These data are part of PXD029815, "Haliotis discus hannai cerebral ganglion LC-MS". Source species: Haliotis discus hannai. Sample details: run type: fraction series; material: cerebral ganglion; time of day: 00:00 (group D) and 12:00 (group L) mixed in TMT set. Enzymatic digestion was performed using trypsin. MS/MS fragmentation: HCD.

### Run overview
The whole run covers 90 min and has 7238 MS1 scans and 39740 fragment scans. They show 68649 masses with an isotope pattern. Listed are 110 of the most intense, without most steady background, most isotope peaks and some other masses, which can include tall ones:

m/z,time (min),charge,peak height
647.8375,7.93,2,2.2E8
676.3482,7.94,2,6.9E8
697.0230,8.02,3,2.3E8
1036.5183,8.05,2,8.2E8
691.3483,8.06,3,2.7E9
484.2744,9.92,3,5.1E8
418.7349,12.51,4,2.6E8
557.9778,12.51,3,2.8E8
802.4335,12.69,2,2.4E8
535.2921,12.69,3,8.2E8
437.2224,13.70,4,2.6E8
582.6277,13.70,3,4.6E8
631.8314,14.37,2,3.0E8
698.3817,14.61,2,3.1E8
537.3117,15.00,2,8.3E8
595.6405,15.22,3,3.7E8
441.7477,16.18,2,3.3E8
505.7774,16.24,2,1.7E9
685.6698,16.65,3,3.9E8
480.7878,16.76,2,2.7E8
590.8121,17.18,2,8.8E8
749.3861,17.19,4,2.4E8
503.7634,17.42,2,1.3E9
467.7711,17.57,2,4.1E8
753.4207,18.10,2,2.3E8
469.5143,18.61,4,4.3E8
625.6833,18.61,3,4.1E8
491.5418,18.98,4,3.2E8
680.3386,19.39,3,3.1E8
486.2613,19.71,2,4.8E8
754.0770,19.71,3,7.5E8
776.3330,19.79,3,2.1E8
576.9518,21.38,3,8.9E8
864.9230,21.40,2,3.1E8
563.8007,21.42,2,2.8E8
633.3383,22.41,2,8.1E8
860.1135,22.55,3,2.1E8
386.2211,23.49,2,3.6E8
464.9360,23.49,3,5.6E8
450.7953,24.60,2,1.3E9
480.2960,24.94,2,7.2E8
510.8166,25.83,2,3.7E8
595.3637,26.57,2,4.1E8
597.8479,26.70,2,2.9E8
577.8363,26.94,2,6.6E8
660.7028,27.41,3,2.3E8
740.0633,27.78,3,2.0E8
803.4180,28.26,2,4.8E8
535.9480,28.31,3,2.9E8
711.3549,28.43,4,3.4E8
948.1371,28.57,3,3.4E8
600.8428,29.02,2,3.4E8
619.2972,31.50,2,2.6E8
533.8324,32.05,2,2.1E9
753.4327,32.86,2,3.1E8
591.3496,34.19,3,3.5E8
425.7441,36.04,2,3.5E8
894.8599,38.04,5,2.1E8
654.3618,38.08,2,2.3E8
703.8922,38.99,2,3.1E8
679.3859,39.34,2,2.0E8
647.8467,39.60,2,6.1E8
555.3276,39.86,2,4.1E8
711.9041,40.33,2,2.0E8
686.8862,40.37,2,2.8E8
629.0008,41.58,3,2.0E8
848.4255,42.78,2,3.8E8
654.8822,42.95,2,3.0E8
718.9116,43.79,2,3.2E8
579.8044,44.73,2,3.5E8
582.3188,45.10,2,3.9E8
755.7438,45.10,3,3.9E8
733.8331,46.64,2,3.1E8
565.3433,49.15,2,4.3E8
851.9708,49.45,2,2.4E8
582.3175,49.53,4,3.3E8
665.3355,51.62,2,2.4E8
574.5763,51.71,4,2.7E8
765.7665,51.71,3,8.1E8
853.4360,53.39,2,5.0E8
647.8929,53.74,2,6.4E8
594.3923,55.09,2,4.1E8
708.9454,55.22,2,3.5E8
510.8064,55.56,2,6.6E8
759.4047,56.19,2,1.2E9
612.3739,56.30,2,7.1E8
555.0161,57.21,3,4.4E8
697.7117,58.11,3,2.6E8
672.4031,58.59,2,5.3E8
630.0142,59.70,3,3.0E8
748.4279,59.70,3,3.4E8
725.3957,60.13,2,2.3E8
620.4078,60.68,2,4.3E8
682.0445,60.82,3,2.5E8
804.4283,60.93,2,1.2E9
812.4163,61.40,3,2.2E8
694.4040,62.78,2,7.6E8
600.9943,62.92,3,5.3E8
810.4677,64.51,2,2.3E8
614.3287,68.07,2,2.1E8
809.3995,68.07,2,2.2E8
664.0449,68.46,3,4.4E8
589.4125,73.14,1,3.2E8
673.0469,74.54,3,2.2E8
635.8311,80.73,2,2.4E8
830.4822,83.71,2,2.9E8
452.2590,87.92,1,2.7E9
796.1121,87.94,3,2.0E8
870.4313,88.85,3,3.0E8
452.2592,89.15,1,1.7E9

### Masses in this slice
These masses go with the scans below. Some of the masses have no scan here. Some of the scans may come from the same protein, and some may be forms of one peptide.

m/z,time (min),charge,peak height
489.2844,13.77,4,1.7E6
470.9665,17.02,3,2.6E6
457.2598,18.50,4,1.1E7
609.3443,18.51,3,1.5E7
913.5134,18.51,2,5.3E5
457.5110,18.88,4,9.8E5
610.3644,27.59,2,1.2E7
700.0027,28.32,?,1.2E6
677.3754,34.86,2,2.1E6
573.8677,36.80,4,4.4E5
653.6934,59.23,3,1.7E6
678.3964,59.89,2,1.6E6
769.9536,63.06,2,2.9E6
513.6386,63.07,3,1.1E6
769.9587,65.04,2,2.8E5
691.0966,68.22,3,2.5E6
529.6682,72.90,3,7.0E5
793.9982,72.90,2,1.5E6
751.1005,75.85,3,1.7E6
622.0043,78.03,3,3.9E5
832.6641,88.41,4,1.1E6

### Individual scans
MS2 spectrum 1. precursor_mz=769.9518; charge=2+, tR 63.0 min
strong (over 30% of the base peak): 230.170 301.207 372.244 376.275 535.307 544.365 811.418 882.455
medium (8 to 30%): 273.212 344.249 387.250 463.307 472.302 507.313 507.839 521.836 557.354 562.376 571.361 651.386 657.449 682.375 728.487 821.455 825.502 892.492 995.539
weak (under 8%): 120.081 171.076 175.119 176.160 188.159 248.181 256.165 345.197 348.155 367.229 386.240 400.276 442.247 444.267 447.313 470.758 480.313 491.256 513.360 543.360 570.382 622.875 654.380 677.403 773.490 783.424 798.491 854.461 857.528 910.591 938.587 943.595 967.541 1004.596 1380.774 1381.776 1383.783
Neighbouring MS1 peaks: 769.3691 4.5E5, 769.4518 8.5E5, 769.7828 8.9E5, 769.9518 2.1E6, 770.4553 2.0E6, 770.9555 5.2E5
First choice: [+229.1629]-AAYFEALPAK[+229.1629], probability 99%
From: glutathione transferase (B3VDE4, Haliotis discus)
Peak annotations: 544.365 y3 | 230.170 whole tag | 376.275 y1 | 882.455 b6 | 372.244 b2 | 811.418 b5 | 535.307 b3 | 301.207 b1 | 995.539 b7 | 273.212 a1 | 682.375 b4 | 657.449 y4 | 728.487 y5 | 344.249 a2 | 507.313 a3 | 783.424 a5 | 857.528 y6 | 654.380 a4 | 1004.596 y7 | 447.313 y2 | 854.461 a6 | 967.541 a7 | 348.155 internal-FEA | 120.081 imm F
Likely also present: [+229.1629]-K[+229.1629]ADIGVAMGIAGSDVSK[+229.1629], charge 3, m/z 769.45; its peaks: 463.307 y2 | 562.376 y3 | 677.403 y4 | 773.490 b3 | 821.455 y6 | 892.492 y7 | 943.595 b5

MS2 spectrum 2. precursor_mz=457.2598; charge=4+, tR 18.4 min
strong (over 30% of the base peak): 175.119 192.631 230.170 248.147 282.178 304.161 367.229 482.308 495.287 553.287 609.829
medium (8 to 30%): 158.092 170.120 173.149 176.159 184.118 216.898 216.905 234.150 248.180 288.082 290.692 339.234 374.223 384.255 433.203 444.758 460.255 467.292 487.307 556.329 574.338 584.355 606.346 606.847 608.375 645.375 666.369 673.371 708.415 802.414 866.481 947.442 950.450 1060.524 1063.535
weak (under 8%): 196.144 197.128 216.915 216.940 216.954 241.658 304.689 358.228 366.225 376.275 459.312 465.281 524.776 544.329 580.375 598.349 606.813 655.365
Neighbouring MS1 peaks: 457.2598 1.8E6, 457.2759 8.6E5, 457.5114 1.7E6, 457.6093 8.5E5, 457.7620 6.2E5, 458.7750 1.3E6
First choice: [+229.1629]-HQLLGEK[+229.1629]EEER, probability 99%
From: glutathione transferase (B3VDE4, Haliotis discus)
Peak annotations: 367.229 b1 | 495.287 b2 | 175.119 y1 | 230.170 whole tag | 553.287 y7²⁺ | 248.147 b2²⁺ | 304.161 y2 | 609.829 y8²⁺ | 339.234 a1 | 487.307 internal-EK[+229.1629] | 184.118 b1²⁺ | 666.369 y9²⁺ | 608.375 b3 | 158.092 y1-NH3 | 460.255 y5²⁺ | 433.203 y3 | 673.371 internal-GEK[+229.1629]E | 467.292 a2 | 304.689 b3²⁺ | 459.312 internal-EK[+229.1629]-CO | 544.329 internal-GEK[+229.1629] | 465.281 b8³⁺ | 524.776 y6²⁺ | 580.375 a3

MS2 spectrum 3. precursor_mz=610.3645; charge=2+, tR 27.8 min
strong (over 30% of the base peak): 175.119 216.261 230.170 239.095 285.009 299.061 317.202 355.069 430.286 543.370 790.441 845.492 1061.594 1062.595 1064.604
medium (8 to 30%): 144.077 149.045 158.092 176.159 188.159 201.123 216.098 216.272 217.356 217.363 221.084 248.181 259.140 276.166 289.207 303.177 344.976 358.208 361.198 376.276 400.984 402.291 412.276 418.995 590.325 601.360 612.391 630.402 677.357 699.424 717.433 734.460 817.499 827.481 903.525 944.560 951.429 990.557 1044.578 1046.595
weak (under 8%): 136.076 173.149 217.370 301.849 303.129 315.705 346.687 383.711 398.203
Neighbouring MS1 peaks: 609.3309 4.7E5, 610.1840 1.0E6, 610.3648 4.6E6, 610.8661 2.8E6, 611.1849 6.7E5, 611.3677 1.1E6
First choice: [+229.1629]-SIISSQVTR, probability 99%
From: ATP synthase subunit a (ATP6, C1IJH2, Haliotis discus)
Peak annotations: 230.170 whole tag | 175.119 y1 | 317.202 b1 | 430.286 b2 | 845.492 b6 | 543.370 b3 | 790.441 y7 | 630.402 b4 | 259.140 y2-NH3 | 677.357 y6 | 903.525 y8 | 289.207 a1 | 158.092 y1-NH3 | 402.291 a2 | 717.433 b5 | 699.424 b5-H2O | 601.360 precursor-H2O²⁺ | 944.560 b7 | 276.166 y2 | 827.481 b6-H2O | 817.499 a6 | 590.325 y5 | 612.391 b4-H2O | 412.276 b2-H2O | 358.208 y3-NH3 | 303.129 internal-SSQ

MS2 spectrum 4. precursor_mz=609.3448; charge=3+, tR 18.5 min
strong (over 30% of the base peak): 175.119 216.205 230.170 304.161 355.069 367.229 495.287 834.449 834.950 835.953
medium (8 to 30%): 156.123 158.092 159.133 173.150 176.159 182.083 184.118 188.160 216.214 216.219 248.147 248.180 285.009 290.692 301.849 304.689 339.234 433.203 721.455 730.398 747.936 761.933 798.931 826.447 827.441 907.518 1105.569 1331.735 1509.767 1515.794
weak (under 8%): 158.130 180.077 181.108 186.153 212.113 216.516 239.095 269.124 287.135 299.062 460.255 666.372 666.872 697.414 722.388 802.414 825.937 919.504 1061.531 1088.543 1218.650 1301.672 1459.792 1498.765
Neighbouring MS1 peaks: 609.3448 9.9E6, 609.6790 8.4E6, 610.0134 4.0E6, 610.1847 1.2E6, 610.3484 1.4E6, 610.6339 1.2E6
The same neutral mass as scan 2, in a different charge state and at about the same time. Shared peaks include that scan's b2, b2²⁺, b3²⁺, y1, y2, y3, y5²⁺ and y9²⁺.
First choice: [+229.1629]-HQLLGEK[+229.1629]EEER, probability 99%
From: glutathione transferase (B3VDE4, Haliotis discus)
Peak annotations: 230.170 whole tag | 304.161 y2 | 175.119 y1 | 367.229 b1 | 495.287 b2 | 248.147 b2²⁺ | 339.234 a1 | 761.933 b9²⁺ | 1105.569 y7 | 433.203 y3 | 721.455 b4 | 730.398 y10²⁺ | 304.689 b3²⁺ | 158.092 y1-NH3 | 907.518 b6 | 184.118 b1²⁺ | 1331.735 y9 | 697.414 b8²⁺ | 666.872 y9²⁺ isotope | 1218.650 y8 | 460.255 y5²⁺ | 1088.543 y7-NH3 | 666.372 y9²⁺ | 287.135 y2-NH3 | 919.504 y5 | 1459.792 y10

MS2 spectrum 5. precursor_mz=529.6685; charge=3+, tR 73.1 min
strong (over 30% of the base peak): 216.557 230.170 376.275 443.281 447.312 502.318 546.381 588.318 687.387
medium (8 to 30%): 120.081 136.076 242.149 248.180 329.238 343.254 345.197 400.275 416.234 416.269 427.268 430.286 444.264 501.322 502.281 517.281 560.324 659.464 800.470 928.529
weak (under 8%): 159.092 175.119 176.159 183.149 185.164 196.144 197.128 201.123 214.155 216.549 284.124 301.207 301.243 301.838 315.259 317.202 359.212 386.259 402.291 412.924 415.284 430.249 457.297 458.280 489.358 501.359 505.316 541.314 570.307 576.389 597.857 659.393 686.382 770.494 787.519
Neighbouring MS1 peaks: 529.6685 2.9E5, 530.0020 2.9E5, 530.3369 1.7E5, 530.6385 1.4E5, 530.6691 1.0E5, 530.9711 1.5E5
First choice: [+229.1629]-EASAVLQIVAK[+229.1629], probability 99%
From: non-specific serine/threonine protein kinase (S6K, A0A8F5XZH4, Haliotis discus)
Peak annotations: 687.387 b5 | 376.275 y1 | 230.170 whole tag | 447.312 y2 | 588.318 b4 | 546.381 y3 | 800.470 b6 | 430.286 y2-NH3 | 659.464 y4 | 517.281 b3 | 928.529 b7 | 560.324 a4 | 242.149 internal-LQ | 359.212 b1 | 570.307 b4-H2O | 430.249 b2 | 770.494 y5-NH3 | 659.393 a5 | 214.155 internal-LQ-CO | 787.519 y5

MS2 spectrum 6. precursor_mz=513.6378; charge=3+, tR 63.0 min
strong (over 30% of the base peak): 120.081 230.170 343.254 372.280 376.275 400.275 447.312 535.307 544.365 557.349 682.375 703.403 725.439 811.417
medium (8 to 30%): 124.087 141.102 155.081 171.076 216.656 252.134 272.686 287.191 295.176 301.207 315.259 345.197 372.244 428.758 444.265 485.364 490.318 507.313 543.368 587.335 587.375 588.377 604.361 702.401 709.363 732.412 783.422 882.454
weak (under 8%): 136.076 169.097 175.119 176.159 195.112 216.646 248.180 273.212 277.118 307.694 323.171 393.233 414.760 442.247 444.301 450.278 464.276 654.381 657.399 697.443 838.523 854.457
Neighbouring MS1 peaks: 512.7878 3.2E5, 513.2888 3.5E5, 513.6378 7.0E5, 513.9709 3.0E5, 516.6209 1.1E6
The same neutral mass as scan 1, in a different charge state and at about the same time. Recurring here: scan 1's b2, b3, b4, b5, b6, y1, y2 and y3.
First choice: [+229.1629]-AAYFEALPAK[+229.1629], probability 99%
From: glutathione transferase (B3VDE4, Haliotis discus)
Peak annotations: 544.365 y3 | 230.170 whole tag | 376.275 y1 | 811.417 b5 | 535.307 b3 | 447.312 y2 | 682.375 b4 | 120.081 imm F | 372.244 b2 | 272.686 y3²⁺ | 882.454 b6 | 301.207 b1 | 783.422 a5 | 507.313 a3 | 141.102 internal-PA-CO | 277.118 internal-FE | 136.076 imm Y | 654.381 a4 | 273.212 a1 | 854.457 a6 | 169.097 internal-PA

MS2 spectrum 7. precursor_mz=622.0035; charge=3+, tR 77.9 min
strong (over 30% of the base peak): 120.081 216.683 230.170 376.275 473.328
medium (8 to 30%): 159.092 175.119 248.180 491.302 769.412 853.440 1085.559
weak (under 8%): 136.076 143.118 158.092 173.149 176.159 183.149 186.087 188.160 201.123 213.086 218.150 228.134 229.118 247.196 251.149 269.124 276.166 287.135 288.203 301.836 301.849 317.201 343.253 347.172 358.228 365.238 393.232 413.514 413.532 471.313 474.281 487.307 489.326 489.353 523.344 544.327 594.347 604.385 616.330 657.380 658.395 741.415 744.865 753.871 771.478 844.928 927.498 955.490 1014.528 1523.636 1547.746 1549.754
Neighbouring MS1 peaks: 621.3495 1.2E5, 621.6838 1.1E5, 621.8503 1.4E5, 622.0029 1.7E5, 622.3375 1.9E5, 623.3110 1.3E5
First choice: unidentified

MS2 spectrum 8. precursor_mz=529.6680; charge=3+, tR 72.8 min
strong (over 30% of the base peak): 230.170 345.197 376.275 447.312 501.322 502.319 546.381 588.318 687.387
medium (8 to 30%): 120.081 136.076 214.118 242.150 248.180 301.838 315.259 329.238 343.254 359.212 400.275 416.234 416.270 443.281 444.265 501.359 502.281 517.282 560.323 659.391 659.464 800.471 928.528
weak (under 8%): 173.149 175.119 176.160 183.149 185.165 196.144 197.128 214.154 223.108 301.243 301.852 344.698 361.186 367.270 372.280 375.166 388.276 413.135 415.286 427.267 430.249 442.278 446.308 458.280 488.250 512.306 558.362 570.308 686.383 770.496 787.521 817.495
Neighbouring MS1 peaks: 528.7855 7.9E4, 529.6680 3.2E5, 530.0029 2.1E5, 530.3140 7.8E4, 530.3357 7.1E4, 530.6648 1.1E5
The same precursor as scan 5 and at about the same time. Recurring here: scan 5's b5, b6, b7, y1, y2, y3, y4 and y5.
First choice: [+229.1629]-EASAVLQIVAK[+229.1629], probability 99%
From: non-specific serine/threonine protein kinase (S6K, A0A8F5XZH4, Haliotis discus)
Peak annotations: 687.387 b5 | 447.312 y2 | 588.318 b4 | 230.170 whole tag | 376.275 y1 | 546.381 y3 | 800.471 b6 | 659.464 y4 | 517.282 b3 | 928.528 b7 | 242.150 internal-LQ | 560.323 a4 | 659.391 a5 | 359.212 b1 | 570.308 b4-H2O | 430.249 b2 | 214.154 internal-LQ-CO | 770.496 y5-NH3 | 787.521 y5

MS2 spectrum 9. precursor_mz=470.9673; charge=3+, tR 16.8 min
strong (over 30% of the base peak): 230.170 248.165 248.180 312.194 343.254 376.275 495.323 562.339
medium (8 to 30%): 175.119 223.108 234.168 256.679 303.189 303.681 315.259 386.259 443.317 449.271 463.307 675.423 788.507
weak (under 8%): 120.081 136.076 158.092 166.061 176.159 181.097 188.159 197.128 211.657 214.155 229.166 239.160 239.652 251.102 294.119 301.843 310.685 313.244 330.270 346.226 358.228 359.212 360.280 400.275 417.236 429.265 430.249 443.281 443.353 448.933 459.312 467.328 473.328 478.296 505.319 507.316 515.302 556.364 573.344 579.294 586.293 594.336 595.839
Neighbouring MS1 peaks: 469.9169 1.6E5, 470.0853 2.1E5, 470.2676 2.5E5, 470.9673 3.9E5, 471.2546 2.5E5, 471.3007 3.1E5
First choice: K[+229.1629]HQLLGEK[+229.1629], probability 55% or [+229.1629]-KHQLLGEK[+229.1629], probability 30%
The peaks do not settle the modification site.
From: glutathione transferase (B3VDE4, Haliotis discus)
Peak annotations, taking the likeliest candidate: 230.170 whole tag | 312.194 b3²⁺ | 562.339 y3 | 376.275 y1 | 495.323 b2 | 248.165 b2²⁺ | 675.423 y4 | 303.189 b3-H2O²⁺ | 303.681 b3-NH3²⁺ | 788.507 y5 | 239.652 b2-NH3²⁺ | 505.319 y2 | 478.296 b2-NH3 | 330.270 a1 | 467.328 a2 | 239.160 b2-H2O²⁺

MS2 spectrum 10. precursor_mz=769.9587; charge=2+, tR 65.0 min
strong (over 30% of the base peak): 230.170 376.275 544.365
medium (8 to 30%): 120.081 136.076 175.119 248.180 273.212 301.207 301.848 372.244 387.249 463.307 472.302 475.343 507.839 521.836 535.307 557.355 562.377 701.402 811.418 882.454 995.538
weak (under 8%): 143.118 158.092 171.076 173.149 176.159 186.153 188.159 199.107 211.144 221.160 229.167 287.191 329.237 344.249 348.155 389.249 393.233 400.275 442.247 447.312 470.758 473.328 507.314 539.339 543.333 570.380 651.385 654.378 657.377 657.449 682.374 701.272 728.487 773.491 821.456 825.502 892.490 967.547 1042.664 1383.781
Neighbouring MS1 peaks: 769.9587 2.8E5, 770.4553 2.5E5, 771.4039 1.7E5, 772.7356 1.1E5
Same neutral mass as scan 6, in a different charge state, but 2 min later. The peaks in common include that scan's b2, b3, b4, b5, b6, y1, y2 and y3.
First choice: [+229.1629]-AAYFEALPAK[+229.1629], probability 90%
From: glutathione transferase (B3VDE4, Haliotis discus)
Peak annotations: 230.170 whole tag | 376.275 y1 | 544.365 y3 | 882.454 b6 | 372.244 b2 | 301.207 b1 | 811.418 b5 | 535.307 b3 | 136.076 imm Y | 995.538 b7 | 120.081 imm F | 273.212 a1 | 507.314 a3 | 728.487 y5 | 657.449 y4 | 682.374 b4 | 344.249 a2 | 654.378 a4 | 211.144 internal-LP | 348.155 internal-FEA | 447.312 y2 | 967.547 a7

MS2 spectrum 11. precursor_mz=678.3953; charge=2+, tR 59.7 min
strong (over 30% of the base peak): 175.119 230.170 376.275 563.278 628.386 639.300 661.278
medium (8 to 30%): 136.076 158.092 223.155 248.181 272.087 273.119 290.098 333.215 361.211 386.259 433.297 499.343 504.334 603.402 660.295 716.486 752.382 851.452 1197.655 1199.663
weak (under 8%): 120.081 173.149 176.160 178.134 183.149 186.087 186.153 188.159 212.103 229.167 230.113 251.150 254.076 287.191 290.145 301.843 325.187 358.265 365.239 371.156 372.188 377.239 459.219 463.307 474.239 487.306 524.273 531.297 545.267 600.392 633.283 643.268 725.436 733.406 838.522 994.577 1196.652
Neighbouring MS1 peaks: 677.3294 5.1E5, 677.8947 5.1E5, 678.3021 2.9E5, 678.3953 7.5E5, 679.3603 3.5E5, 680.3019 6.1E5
First choice: [+229.1629]-MYDLVAGK[+229.1629] selected as M+1, probability 99%
From: Glycerol-3-phosphate dehydrogenase (Gpdm, A0A4Y1XTC0, Haliotis discus)
Peak annotations: 230.170 whole tag | 376.275 y1 | 639.300 b3 | 504.334 y3 | 433.297 y2 | 136.076 imm Y | 361.211 b1 | 752.382 b4 | 716.486 y5 | 333.215 a1 | 851.452 b5 | 603.402 y4 | 524.273 b2 | 487.306 y3-NH3 | 358.265 y1-H2O | 994.577 y7

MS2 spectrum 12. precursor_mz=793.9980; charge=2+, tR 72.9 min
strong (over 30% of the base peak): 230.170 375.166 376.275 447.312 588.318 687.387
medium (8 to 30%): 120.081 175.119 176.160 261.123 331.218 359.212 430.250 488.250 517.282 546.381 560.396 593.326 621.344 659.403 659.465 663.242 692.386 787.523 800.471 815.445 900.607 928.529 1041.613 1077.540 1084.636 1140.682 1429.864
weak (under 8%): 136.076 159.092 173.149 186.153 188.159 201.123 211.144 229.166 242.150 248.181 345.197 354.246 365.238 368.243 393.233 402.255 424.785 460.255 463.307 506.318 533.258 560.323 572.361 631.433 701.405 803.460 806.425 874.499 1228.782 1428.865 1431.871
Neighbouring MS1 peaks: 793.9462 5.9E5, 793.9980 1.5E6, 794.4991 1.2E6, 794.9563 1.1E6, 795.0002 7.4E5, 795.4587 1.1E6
The same neutral mass as scan 8, at another charge and at about the same time. The peaks in common include that scan's b5, b6, b7, y1, y2, y3, y4 and y5.
First choice: [+229.1629]-EASAVLQIVAK[+229.1629], probability 99%
From: non-specific serine/threonine protein kinase (S6K, A0A8F5XZH4, Haliotis discus)
Peak annotations: 230.170 whole tag | 376.275 y1 | 447.312 y2 | 687.387 b5 | 588.318 b4 | 928.529 b7 | 546.381 y3 | 800.471 b6 | 359.212 b1 | 517.282 b3 | 900.607 y6 | 659.465 y4 | 430.250 b2 | 1041.613 b8 | 787.523 y5 | 331.218 a1 | 1140.682 b9 | 560.323 a4 | 242.150 internal-LQ | 402.255 a2 | 1228.782 y10

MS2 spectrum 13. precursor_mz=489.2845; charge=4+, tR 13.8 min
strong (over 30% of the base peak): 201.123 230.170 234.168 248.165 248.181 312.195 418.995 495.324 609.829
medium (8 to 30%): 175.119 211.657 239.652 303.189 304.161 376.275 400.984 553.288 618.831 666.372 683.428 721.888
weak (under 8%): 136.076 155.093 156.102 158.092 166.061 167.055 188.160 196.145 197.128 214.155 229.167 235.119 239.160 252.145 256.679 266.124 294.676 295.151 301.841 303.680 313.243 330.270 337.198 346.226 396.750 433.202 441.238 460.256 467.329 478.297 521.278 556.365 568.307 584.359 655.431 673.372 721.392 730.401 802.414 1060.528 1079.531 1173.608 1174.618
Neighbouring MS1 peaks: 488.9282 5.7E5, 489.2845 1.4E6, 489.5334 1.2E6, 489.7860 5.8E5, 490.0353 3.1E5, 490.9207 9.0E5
Relative to scan 4, this peptide measures about 128.10 Da heavier. Shared peaks include that scan's y1, y2, y3, y5²⁺, y9²⁺ and y10²⁺. Shifted by that mass, divided by the ion's charge: that scan's b1 to 495.324 (b2 here), b1²⁺ to 248.165 (b2²⁺ here), b2²⁺ to 312.195 (b3²⁺ here).
First choice: K[+229.1629]HQLLGEK[+229.1629]EEER, probability 80% or [+229.1629]-KHQLLGEK[+229.1629]EEER, probability 20%
The peaks do not settle the modification site.
From: glutathione transferase (B3VDE4, Haliotis discus)
Peak annotations, taking the likeliest candidate: 230.170 whole tag | 248.165 b2²⁺ | 312.195 b3²⁺ | 495.324 b2 | 609.829 y8²⁺ | 553.288 y7²⁺ | 304.161 y2 | 175.119 y1 | 666.372 y9²⁺ | 239.652 b2-NH3²⁺ | 721.888 y10-NH3²⁺ | 303.189 b3-H2O²⁺ | 730.401 y10²⁺ | 303.680 b3-NH3²⁺ | 467.329 a2 | 158.092 y1-NH3 | 239.160 b2-H2O²⁺ | 433.202 y3 | 478.297 b2-NH3 | 330.270 a1 | 460.256 y5²⁺ | 721.392 y10-H2O²⁺ | 673.372 internal-GEK[+229.1629]E | 266.124 internal-HQ

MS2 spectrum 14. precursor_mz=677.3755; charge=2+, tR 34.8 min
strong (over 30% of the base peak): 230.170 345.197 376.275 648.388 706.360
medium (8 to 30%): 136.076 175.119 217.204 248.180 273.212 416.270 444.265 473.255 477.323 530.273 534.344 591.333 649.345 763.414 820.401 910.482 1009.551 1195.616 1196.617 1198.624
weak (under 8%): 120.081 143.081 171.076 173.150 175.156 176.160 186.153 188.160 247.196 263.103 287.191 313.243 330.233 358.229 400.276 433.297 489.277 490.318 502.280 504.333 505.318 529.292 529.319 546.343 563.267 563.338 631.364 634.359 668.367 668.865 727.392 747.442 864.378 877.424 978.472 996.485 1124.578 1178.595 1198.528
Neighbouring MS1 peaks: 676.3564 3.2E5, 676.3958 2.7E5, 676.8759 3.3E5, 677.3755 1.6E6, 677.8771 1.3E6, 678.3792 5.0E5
First choice: [+229.1629]-DVFDNGTK[+229.1629], probability 99%
From: non-specific serine/threonine protein kinase (S6K, A0A8F5XZH4, Haliotis discus)
Peak annotations: 230.170 whole tag | 345.197 b1 | 376.275 y1 | 706.360 b4 | 648.388 y4 | 444.265 b2 | 416.270 a2 | 534.344 y3 | 910.482 y6 | 763.414 y5 | 591.333 b3 | 1009.551 y7 | 477.323 y2 | 820.401 b5 | 668.865 precursor-NH3²⁺ | 631.364 y4-NH3 | 668.367 precursor-H2O²⁺ | 120.081 imm F | 563.338 a3 | 877.424 b6 | 978.472 b7 | 263.103 internal-FD

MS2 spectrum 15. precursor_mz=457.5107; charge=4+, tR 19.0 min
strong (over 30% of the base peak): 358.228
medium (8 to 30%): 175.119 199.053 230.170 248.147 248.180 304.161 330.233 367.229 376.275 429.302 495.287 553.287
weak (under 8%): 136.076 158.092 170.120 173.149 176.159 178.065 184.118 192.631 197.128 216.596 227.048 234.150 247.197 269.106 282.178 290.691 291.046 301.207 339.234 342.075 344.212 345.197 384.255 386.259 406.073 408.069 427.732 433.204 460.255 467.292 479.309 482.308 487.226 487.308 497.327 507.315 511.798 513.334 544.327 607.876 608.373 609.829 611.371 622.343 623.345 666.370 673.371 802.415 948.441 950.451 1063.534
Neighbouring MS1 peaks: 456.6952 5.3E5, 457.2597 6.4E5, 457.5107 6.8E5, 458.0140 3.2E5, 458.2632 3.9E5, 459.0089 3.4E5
First choice: [+229.1629]-HQLLGEK[+229.1629]EEER selected as M+1, probability 99%
From: glutathione transferase (B3VDE4, Haliotis discus)
Peak annotations: 230.170 whole tag | 367.229 b1 | 175.119 y1 | 495.287 b2 | 553.287 y7²⁺ | 248.147 b2²⁺ | 304.161 y2 | 609.829 y8²⁺ | 608.373 b3 | 339.234 a1 | 158.092 y1-NH3 | 460.255 y5²⁺ | 184.118 b1²⁺ | 673.371 internal-GEK[+229.1629]E | 666.370 y9²⁺ | 544.327 internal-GEK[+229.1629] | 433.204 y3 | 467.292 a2

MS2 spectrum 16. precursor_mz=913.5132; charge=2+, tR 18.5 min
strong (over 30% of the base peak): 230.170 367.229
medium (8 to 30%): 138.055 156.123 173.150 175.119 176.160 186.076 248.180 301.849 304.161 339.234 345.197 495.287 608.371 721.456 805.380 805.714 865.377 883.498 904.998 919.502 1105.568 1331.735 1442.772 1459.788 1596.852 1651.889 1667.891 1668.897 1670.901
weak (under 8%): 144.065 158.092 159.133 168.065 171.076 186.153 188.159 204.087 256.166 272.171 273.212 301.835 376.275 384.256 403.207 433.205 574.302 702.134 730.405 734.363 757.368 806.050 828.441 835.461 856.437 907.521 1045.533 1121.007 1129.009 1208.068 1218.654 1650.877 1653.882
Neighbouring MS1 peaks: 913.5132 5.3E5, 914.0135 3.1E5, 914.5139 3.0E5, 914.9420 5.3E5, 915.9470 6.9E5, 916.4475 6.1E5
The same neutral mass as scan 4, in a different charge state and at about the same time. The peaks in common include scan 4's y2, y3, y5, y7, y8, y9, y10 and y10²⁺.
First choice: [+229.1629]-HQLLGEK[+229.1629]EEER, probability 99%
From: glutathione transferase (B3VDE4, Haliotis discus)
Peak annotations: 230.170 whole tag | 367.229 b1 | 175.119 y1 | 495.287 b2 | 304.161 y2 | 608.371 b3 | 904.998 precursor-NH3²⁺ | 1105.568 y7 | 1331.735 y9 | 339.234 a1 | 1459.788 y10 | 919.502 y5 | 1651.889 b10 | 1442.772 y10-NH3 | 721.456 b4 | 1218.654 y8 | 433.205 y3 | 158.092 y1-NH3 | 907.521 b6 | 730.405 y10²⁺

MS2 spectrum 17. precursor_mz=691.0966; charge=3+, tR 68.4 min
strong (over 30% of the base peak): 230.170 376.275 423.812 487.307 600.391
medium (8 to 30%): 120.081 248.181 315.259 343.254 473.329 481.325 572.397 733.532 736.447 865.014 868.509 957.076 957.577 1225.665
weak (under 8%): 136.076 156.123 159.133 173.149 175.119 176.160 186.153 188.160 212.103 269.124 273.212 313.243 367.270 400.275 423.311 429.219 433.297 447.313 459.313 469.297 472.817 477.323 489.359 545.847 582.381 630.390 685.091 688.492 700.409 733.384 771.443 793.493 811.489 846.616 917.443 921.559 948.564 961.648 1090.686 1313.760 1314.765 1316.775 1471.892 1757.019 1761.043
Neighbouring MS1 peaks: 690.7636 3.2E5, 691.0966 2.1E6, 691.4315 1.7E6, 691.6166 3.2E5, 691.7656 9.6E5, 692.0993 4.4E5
First choice: [+229.1629]-LGSLPNGIEDIK[+229.1629]K[+229.1629], probability 99%
From: non-specific serine/threonine protein kinase (S6K, A0A8F5XZH4, Haliotis discus)
Peak annotations: 230.170 whole tag | 376.275 y1 | 600.391 b4 | 487.307 b3 | 423.812 y3²⁺ | 736.447 y9²⁺ | 572.397 a4 | 343.254 b1 | 315.259 a1 | 1225.665 b10 | 481.325 y4²⁺ | 865.014 y12²⁺ | 868.509 b7 | 733.532 y2 | 400.275 b2 | 459.313 a3 | 846.616 y3 | 1471.892 y9 | 1090.686 y5 | 269.124 internal-PNG | 582.381 b4-H2O | 212.103 internal-PN | 961.648 y4 | 811.489 b6 | 367.270 y2²⁺ | 545.847 y5²⁺ | 685.091 precursor-H2O³⁺ | 472.817 y4-NH3²⁺ | 469.297 b3-H2O

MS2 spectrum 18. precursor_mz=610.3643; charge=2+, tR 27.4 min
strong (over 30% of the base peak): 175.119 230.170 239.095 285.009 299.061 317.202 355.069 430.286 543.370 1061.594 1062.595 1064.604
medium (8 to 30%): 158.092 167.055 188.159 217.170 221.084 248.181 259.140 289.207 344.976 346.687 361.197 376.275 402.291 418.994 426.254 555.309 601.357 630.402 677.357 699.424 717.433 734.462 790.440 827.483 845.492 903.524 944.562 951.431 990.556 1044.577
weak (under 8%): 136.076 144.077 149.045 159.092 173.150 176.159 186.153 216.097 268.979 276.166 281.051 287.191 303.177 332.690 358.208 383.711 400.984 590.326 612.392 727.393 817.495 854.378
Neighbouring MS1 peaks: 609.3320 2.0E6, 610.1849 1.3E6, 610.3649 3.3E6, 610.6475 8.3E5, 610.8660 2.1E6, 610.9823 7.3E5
Same precursor as scan 3 and at about the same time. The peaks in common include scan 3's b6, b7, y1, y2, y5, y6, y7 and y8.
First choice: [+229.1629]-SIISSQVTR, probability 99%
From: ATP synthase subunit a (ATP6, C1IJH2, Haliotis discus)
Peak annotations: 230.170 whole tag | 175.119 y1 | 430.286 b2 | 317.202 b1 | 543.370 b3 | 845.492 b6 | 630.402 b4 | 259.140 y2-NH3 | 790.440 y7 | 158.092 y1-NH3 | 289.207 a1 | 677.357 y6 | 903.524 y8 | 717.433 b5 | 402.291 a2 | 601.357 precursor-H2O²⁺ | 827.483 b6-H2O | 699.424 b5-H2O | 944.562 b7 | 276.166 y2 | 817.495 a6 | 612.392 b4-H2O | 590.326 y5 | 358.208 y3-NH3

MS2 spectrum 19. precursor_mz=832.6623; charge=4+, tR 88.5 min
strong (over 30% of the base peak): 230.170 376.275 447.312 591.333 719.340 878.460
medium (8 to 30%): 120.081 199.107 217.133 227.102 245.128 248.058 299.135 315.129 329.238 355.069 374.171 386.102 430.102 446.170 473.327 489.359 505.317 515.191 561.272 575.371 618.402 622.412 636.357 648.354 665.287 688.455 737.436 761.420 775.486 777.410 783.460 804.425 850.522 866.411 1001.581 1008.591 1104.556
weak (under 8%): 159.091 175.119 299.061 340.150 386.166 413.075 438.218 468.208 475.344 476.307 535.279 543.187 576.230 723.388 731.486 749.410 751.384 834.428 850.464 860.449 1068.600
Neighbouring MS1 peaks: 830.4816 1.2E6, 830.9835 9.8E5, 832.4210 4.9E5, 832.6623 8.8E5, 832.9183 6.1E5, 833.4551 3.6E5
First choice: [+229.1629]-VFDWTPEPFESDSLPSN[+0.9840]M[+15.9949]PESLQAK[+229.1629] selected as M+1, probability 70% or [+229.1629]-VFDWTPEPFESDSLPSNM[+15.9949]PESLQAK[+229.1629] selected as M+2, probability 10%
Deamidation and a 13C precursor both add about 1 Da.
From: Sodium/potassium-transporting ATPase subunit beta (A0A386IQA0, Haliotis discus), if the peptide is right
Peak annotations, taking the likeliest candidate: 376.275 y1 | 230.170 whole tag | 591.333 b3 | 447.312 y2 | 878.460 b5 | 1001.581 y7 | 575.371 y3 | 1104.556 b7 | 777.410 b4 | 374.171 internal-EPF | 775.486 y5 | 120.081 imm F | 329.238 b1 | 688.455 y4 | 860.449 b5-H2O | 576.230 internal-PFESD | 159.091 imm W | 850.464 a5 | 476.307 b2

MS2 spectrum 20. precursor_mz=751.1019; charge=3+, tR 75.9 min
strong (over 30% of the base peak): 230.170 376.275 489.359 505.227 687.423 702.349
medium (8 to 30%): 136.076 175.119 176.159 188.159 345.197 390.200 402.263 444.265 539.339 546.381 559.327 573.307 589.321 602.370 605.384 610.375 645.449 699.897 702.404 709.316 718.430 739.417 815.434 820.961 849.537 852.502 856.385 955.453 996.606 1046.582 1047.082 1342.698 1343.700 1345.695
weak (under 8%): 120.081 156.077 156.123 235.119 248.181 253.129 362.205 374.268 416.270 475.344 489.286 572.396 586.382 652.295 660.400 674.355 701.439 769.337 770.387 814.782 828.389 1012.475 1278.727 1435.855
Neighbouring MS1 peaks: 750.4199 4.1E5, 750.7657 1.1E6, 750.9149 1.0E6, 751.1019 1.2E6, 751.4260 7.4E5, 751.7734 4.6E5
First choice: [+229.1629]-DVEELPEK[+229.1629]LEAYK[+229.1629] selected as M+1, probability 99%
From: Allograft inflammatory factor (Q0MUS3, Haliotis discus)
Peak annotations: 230.170 whole tag | 376.275 y1 | 702.349 b4 | 345.197 b1 | 815.434 b5 | 718.430 y8²⁺ | 573.307 b3 | 610.375 y3 | 539.339 y2 | 136.076 imm Y | 739.417 y4 | 605.384 y6²⁺ | 852.502 y5 | 444.265 b2 | 699.897 b8²⁺ | 820.961 b10²⁺ | 1435.855 y8 | 416.270 a2 | 674.355 a4

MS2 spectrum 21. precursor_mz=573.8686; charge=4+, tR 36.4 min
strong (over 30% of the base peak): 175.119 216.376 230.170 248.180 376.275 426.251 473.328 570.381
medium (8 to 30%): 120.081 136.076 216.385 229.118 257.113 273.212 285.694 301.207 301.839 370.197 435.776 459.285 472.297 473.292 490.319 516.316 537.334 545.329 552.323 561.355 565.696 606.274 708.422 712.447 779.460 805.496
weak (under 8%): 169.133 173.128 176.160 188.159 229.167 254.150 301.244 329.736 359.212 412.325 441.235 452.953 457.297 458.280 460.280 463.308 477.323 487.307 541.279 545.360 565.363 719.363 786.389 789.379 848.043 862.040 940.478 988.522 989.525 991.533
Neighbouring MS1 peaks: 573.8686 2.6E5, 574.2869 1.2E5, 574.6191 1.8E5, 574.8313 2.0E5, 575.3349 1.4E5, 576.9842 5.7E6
First choice: [+229.1629]-AK[+229.1629]PDEK[+229.1629]PVGLPPK[+229.1629], probability 99%
From: Allograft inflammatory factor (Q0MUS3, Haliotis discus)
Peak annotations: 230.170 whole tag | 376.275 y1 | 473.328 y2 | 570.381 y3 | 537.334 b9³⁺ | 435.776 b4²⁺ | 301.207 b1 | 285.694 y3²⁺ | 273.212 a1 | 805.496 b9²⁺ | 329.736 b2²⁺ | 862.040 b10²⁺ | 254.150 internal-PVG | 452.953 b6³⁺

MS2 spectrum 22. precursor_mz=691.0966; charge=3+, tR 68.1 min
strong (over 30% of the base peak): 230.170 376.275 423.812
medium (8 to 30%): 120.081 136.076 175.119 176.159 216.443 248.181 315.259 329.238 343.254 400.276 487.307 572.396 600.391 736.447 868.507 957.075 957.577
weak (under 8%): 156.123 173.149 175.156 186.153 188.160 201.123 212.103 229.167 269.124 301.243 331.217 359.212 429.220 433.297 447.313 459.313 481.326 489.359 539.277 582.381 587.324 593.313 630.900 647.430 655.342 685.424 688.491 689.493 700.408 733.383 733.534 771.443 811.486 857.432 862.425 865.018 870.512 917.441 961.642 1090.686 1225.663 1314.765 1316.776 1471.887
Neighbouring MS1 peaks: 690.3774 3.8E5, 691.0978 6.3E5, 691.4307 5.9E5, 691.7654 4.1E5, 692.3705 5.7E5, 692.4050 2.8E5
The same precursor as scan 17 and at about the same time. The peaks in common include scan 17's y2, y3²⁺, y4, y4²⁺, y5, y9, y9²⁺ and y12²⁺.
First choice: [+229.1629]-LGSLPNGIEDIK[+229.1629]K[+229.1629], probability 99%
From: non-specific serine/threonine protein kinase (S6K, A0A8F5XZH4, Haliotis discus)
Peak annotations: 230.170 whole tag | 376.275 y1 | 423.812 y3²⁺ | 600.391 b4 | 487.307 b3 | 736.447 y9²⁺ | 343.254 b1 | 572.396 a4 | 315.259 a1 | 868.507 b7 | 400.276 b2 | 1225.663 b10 | 1090.686 y5 | 481.326 y4²⁺ | 733.534 y2 | 269.124 internal-PNG | 459.313 a3 | 201.123 internal-SL | 1471.887 y9 | 865.018 y12²⁺ | 212.103 internal-PN | 685.424 precursor-NH3³⁺ | 582.381 b4-H2O | 630.900 y7²⁺ | 961.642 y4 | 811.486 b6

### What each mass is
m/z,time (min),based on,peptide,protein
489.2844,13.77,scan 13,K[+229.1629]HQLLGEK[+229.1629]EEER (site uncertain),glutathione transferase (B3VDE4)
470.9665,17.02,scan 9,K[+229.1629]HQLLGEK[+229.1629] (site uncertain),glutathione transferase (B3VDE4)
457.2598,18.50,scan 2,[+229.1629]-HQLLGEK[+229.1629]EEER,glutathione transferase (B3VDE4)
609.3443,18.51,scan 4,[+229.1629]-HQLLGEK[+229.1629]EEER,glutathione transferase (B3VDE4)
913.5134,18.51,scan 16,[+229.1629]-HQLLGEK[+229.1629]EEER,glutathione transferase (B3VDE4)
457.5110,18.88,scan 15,[+229.1629]-HQLLGEK[+229.1629]EEER selected as M+1,glutathione transferase (B3VDE4)
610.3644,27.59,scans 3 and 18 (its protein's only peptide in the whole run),[+229.1629]-SIISSQVTR,ATP6 (rests on one peptide)
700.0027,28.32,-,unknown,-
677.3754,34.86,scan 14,[+229.1629]-DVFDNGTK[+229.1629],S6K
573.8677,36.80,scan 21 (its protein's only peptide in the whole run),[+229.1629]-AK[+229.1629]PDEK[+229.1629]PVGLPPK[+229.1629],Allograft inflammatory factor (Q0MUS3) (rests on one peptide)
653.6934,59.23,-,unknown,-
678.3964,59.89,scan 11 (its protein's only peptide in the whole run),[+229.1629]-MYDLVAGK[+229.1629] selected as M+1,Gpdm (rests on one peptide)
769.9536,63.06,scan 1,[+229.1629]-AAYFEALPAK[+229.1629],glutathione transferase (B3VDE4)
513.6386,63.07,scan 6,[+229.1629]-AAYFEALPAK[+229.1629],glutathione transferase (B3VDE4)
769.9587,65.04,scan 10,[+229.1629]-AAYFEALPAK[+229.1629],glutathione transferase (B3VDE4)
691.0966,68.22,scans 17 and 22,[+229.1629]-LGSLPNGIEDIK[+229.1629]K[+229.1629],S6K
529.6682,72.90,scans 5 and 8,[+229.1629]-EASAVLQIVAK[+229.1629],S6K
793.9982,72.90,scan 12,[+229.1629]-EASAVLQIVAK[+229.1629],S6K
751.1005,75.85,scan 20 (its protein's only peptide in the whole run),[+229.1629]-DVEELPEK[+229.1629]LEAYK[+229.1629] selected as M+1,Allograft inflammatory factor (Q0MUS3) (rests on one peptide)
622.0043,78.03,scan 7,unknown,-
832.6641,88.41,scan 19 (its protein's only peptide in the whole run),[+229.1629]-VFDWTPEPFESDSLPSN[+0.9840]M[+15.9949]PESLQAK[+229.1629] selected as M+1 (uncertain),"Sodium/potassium-transporting ATPase subunit beta (A0A386IQA0), if the peptide is right (rests on one peptide)"

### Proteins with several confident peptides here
- Scans 1, 2, 4, 6, 9, 10, 13, 15 and 16: 4 peptides of glutathione transferase (B3VDE4, Haliotis discus). These scans cover residues 82-93 and 124-133 of its 215 residues.
- Scans 5, 8, 12, 14, 17 and 22: 3 peptides of non-specific serine/threonine protein kinase (S6K, A0A8F5XZH4, Haliotis discus). These scans cover residues 255-267, 427-434 and 461-471 of its 656 residues.
- Scans 20 and 21: 2 peptides of Allograft inflammatory factor (Q0MUS3, Haliotis discus). These scans cover residues 43-55 and 132-144 of its 151 residues.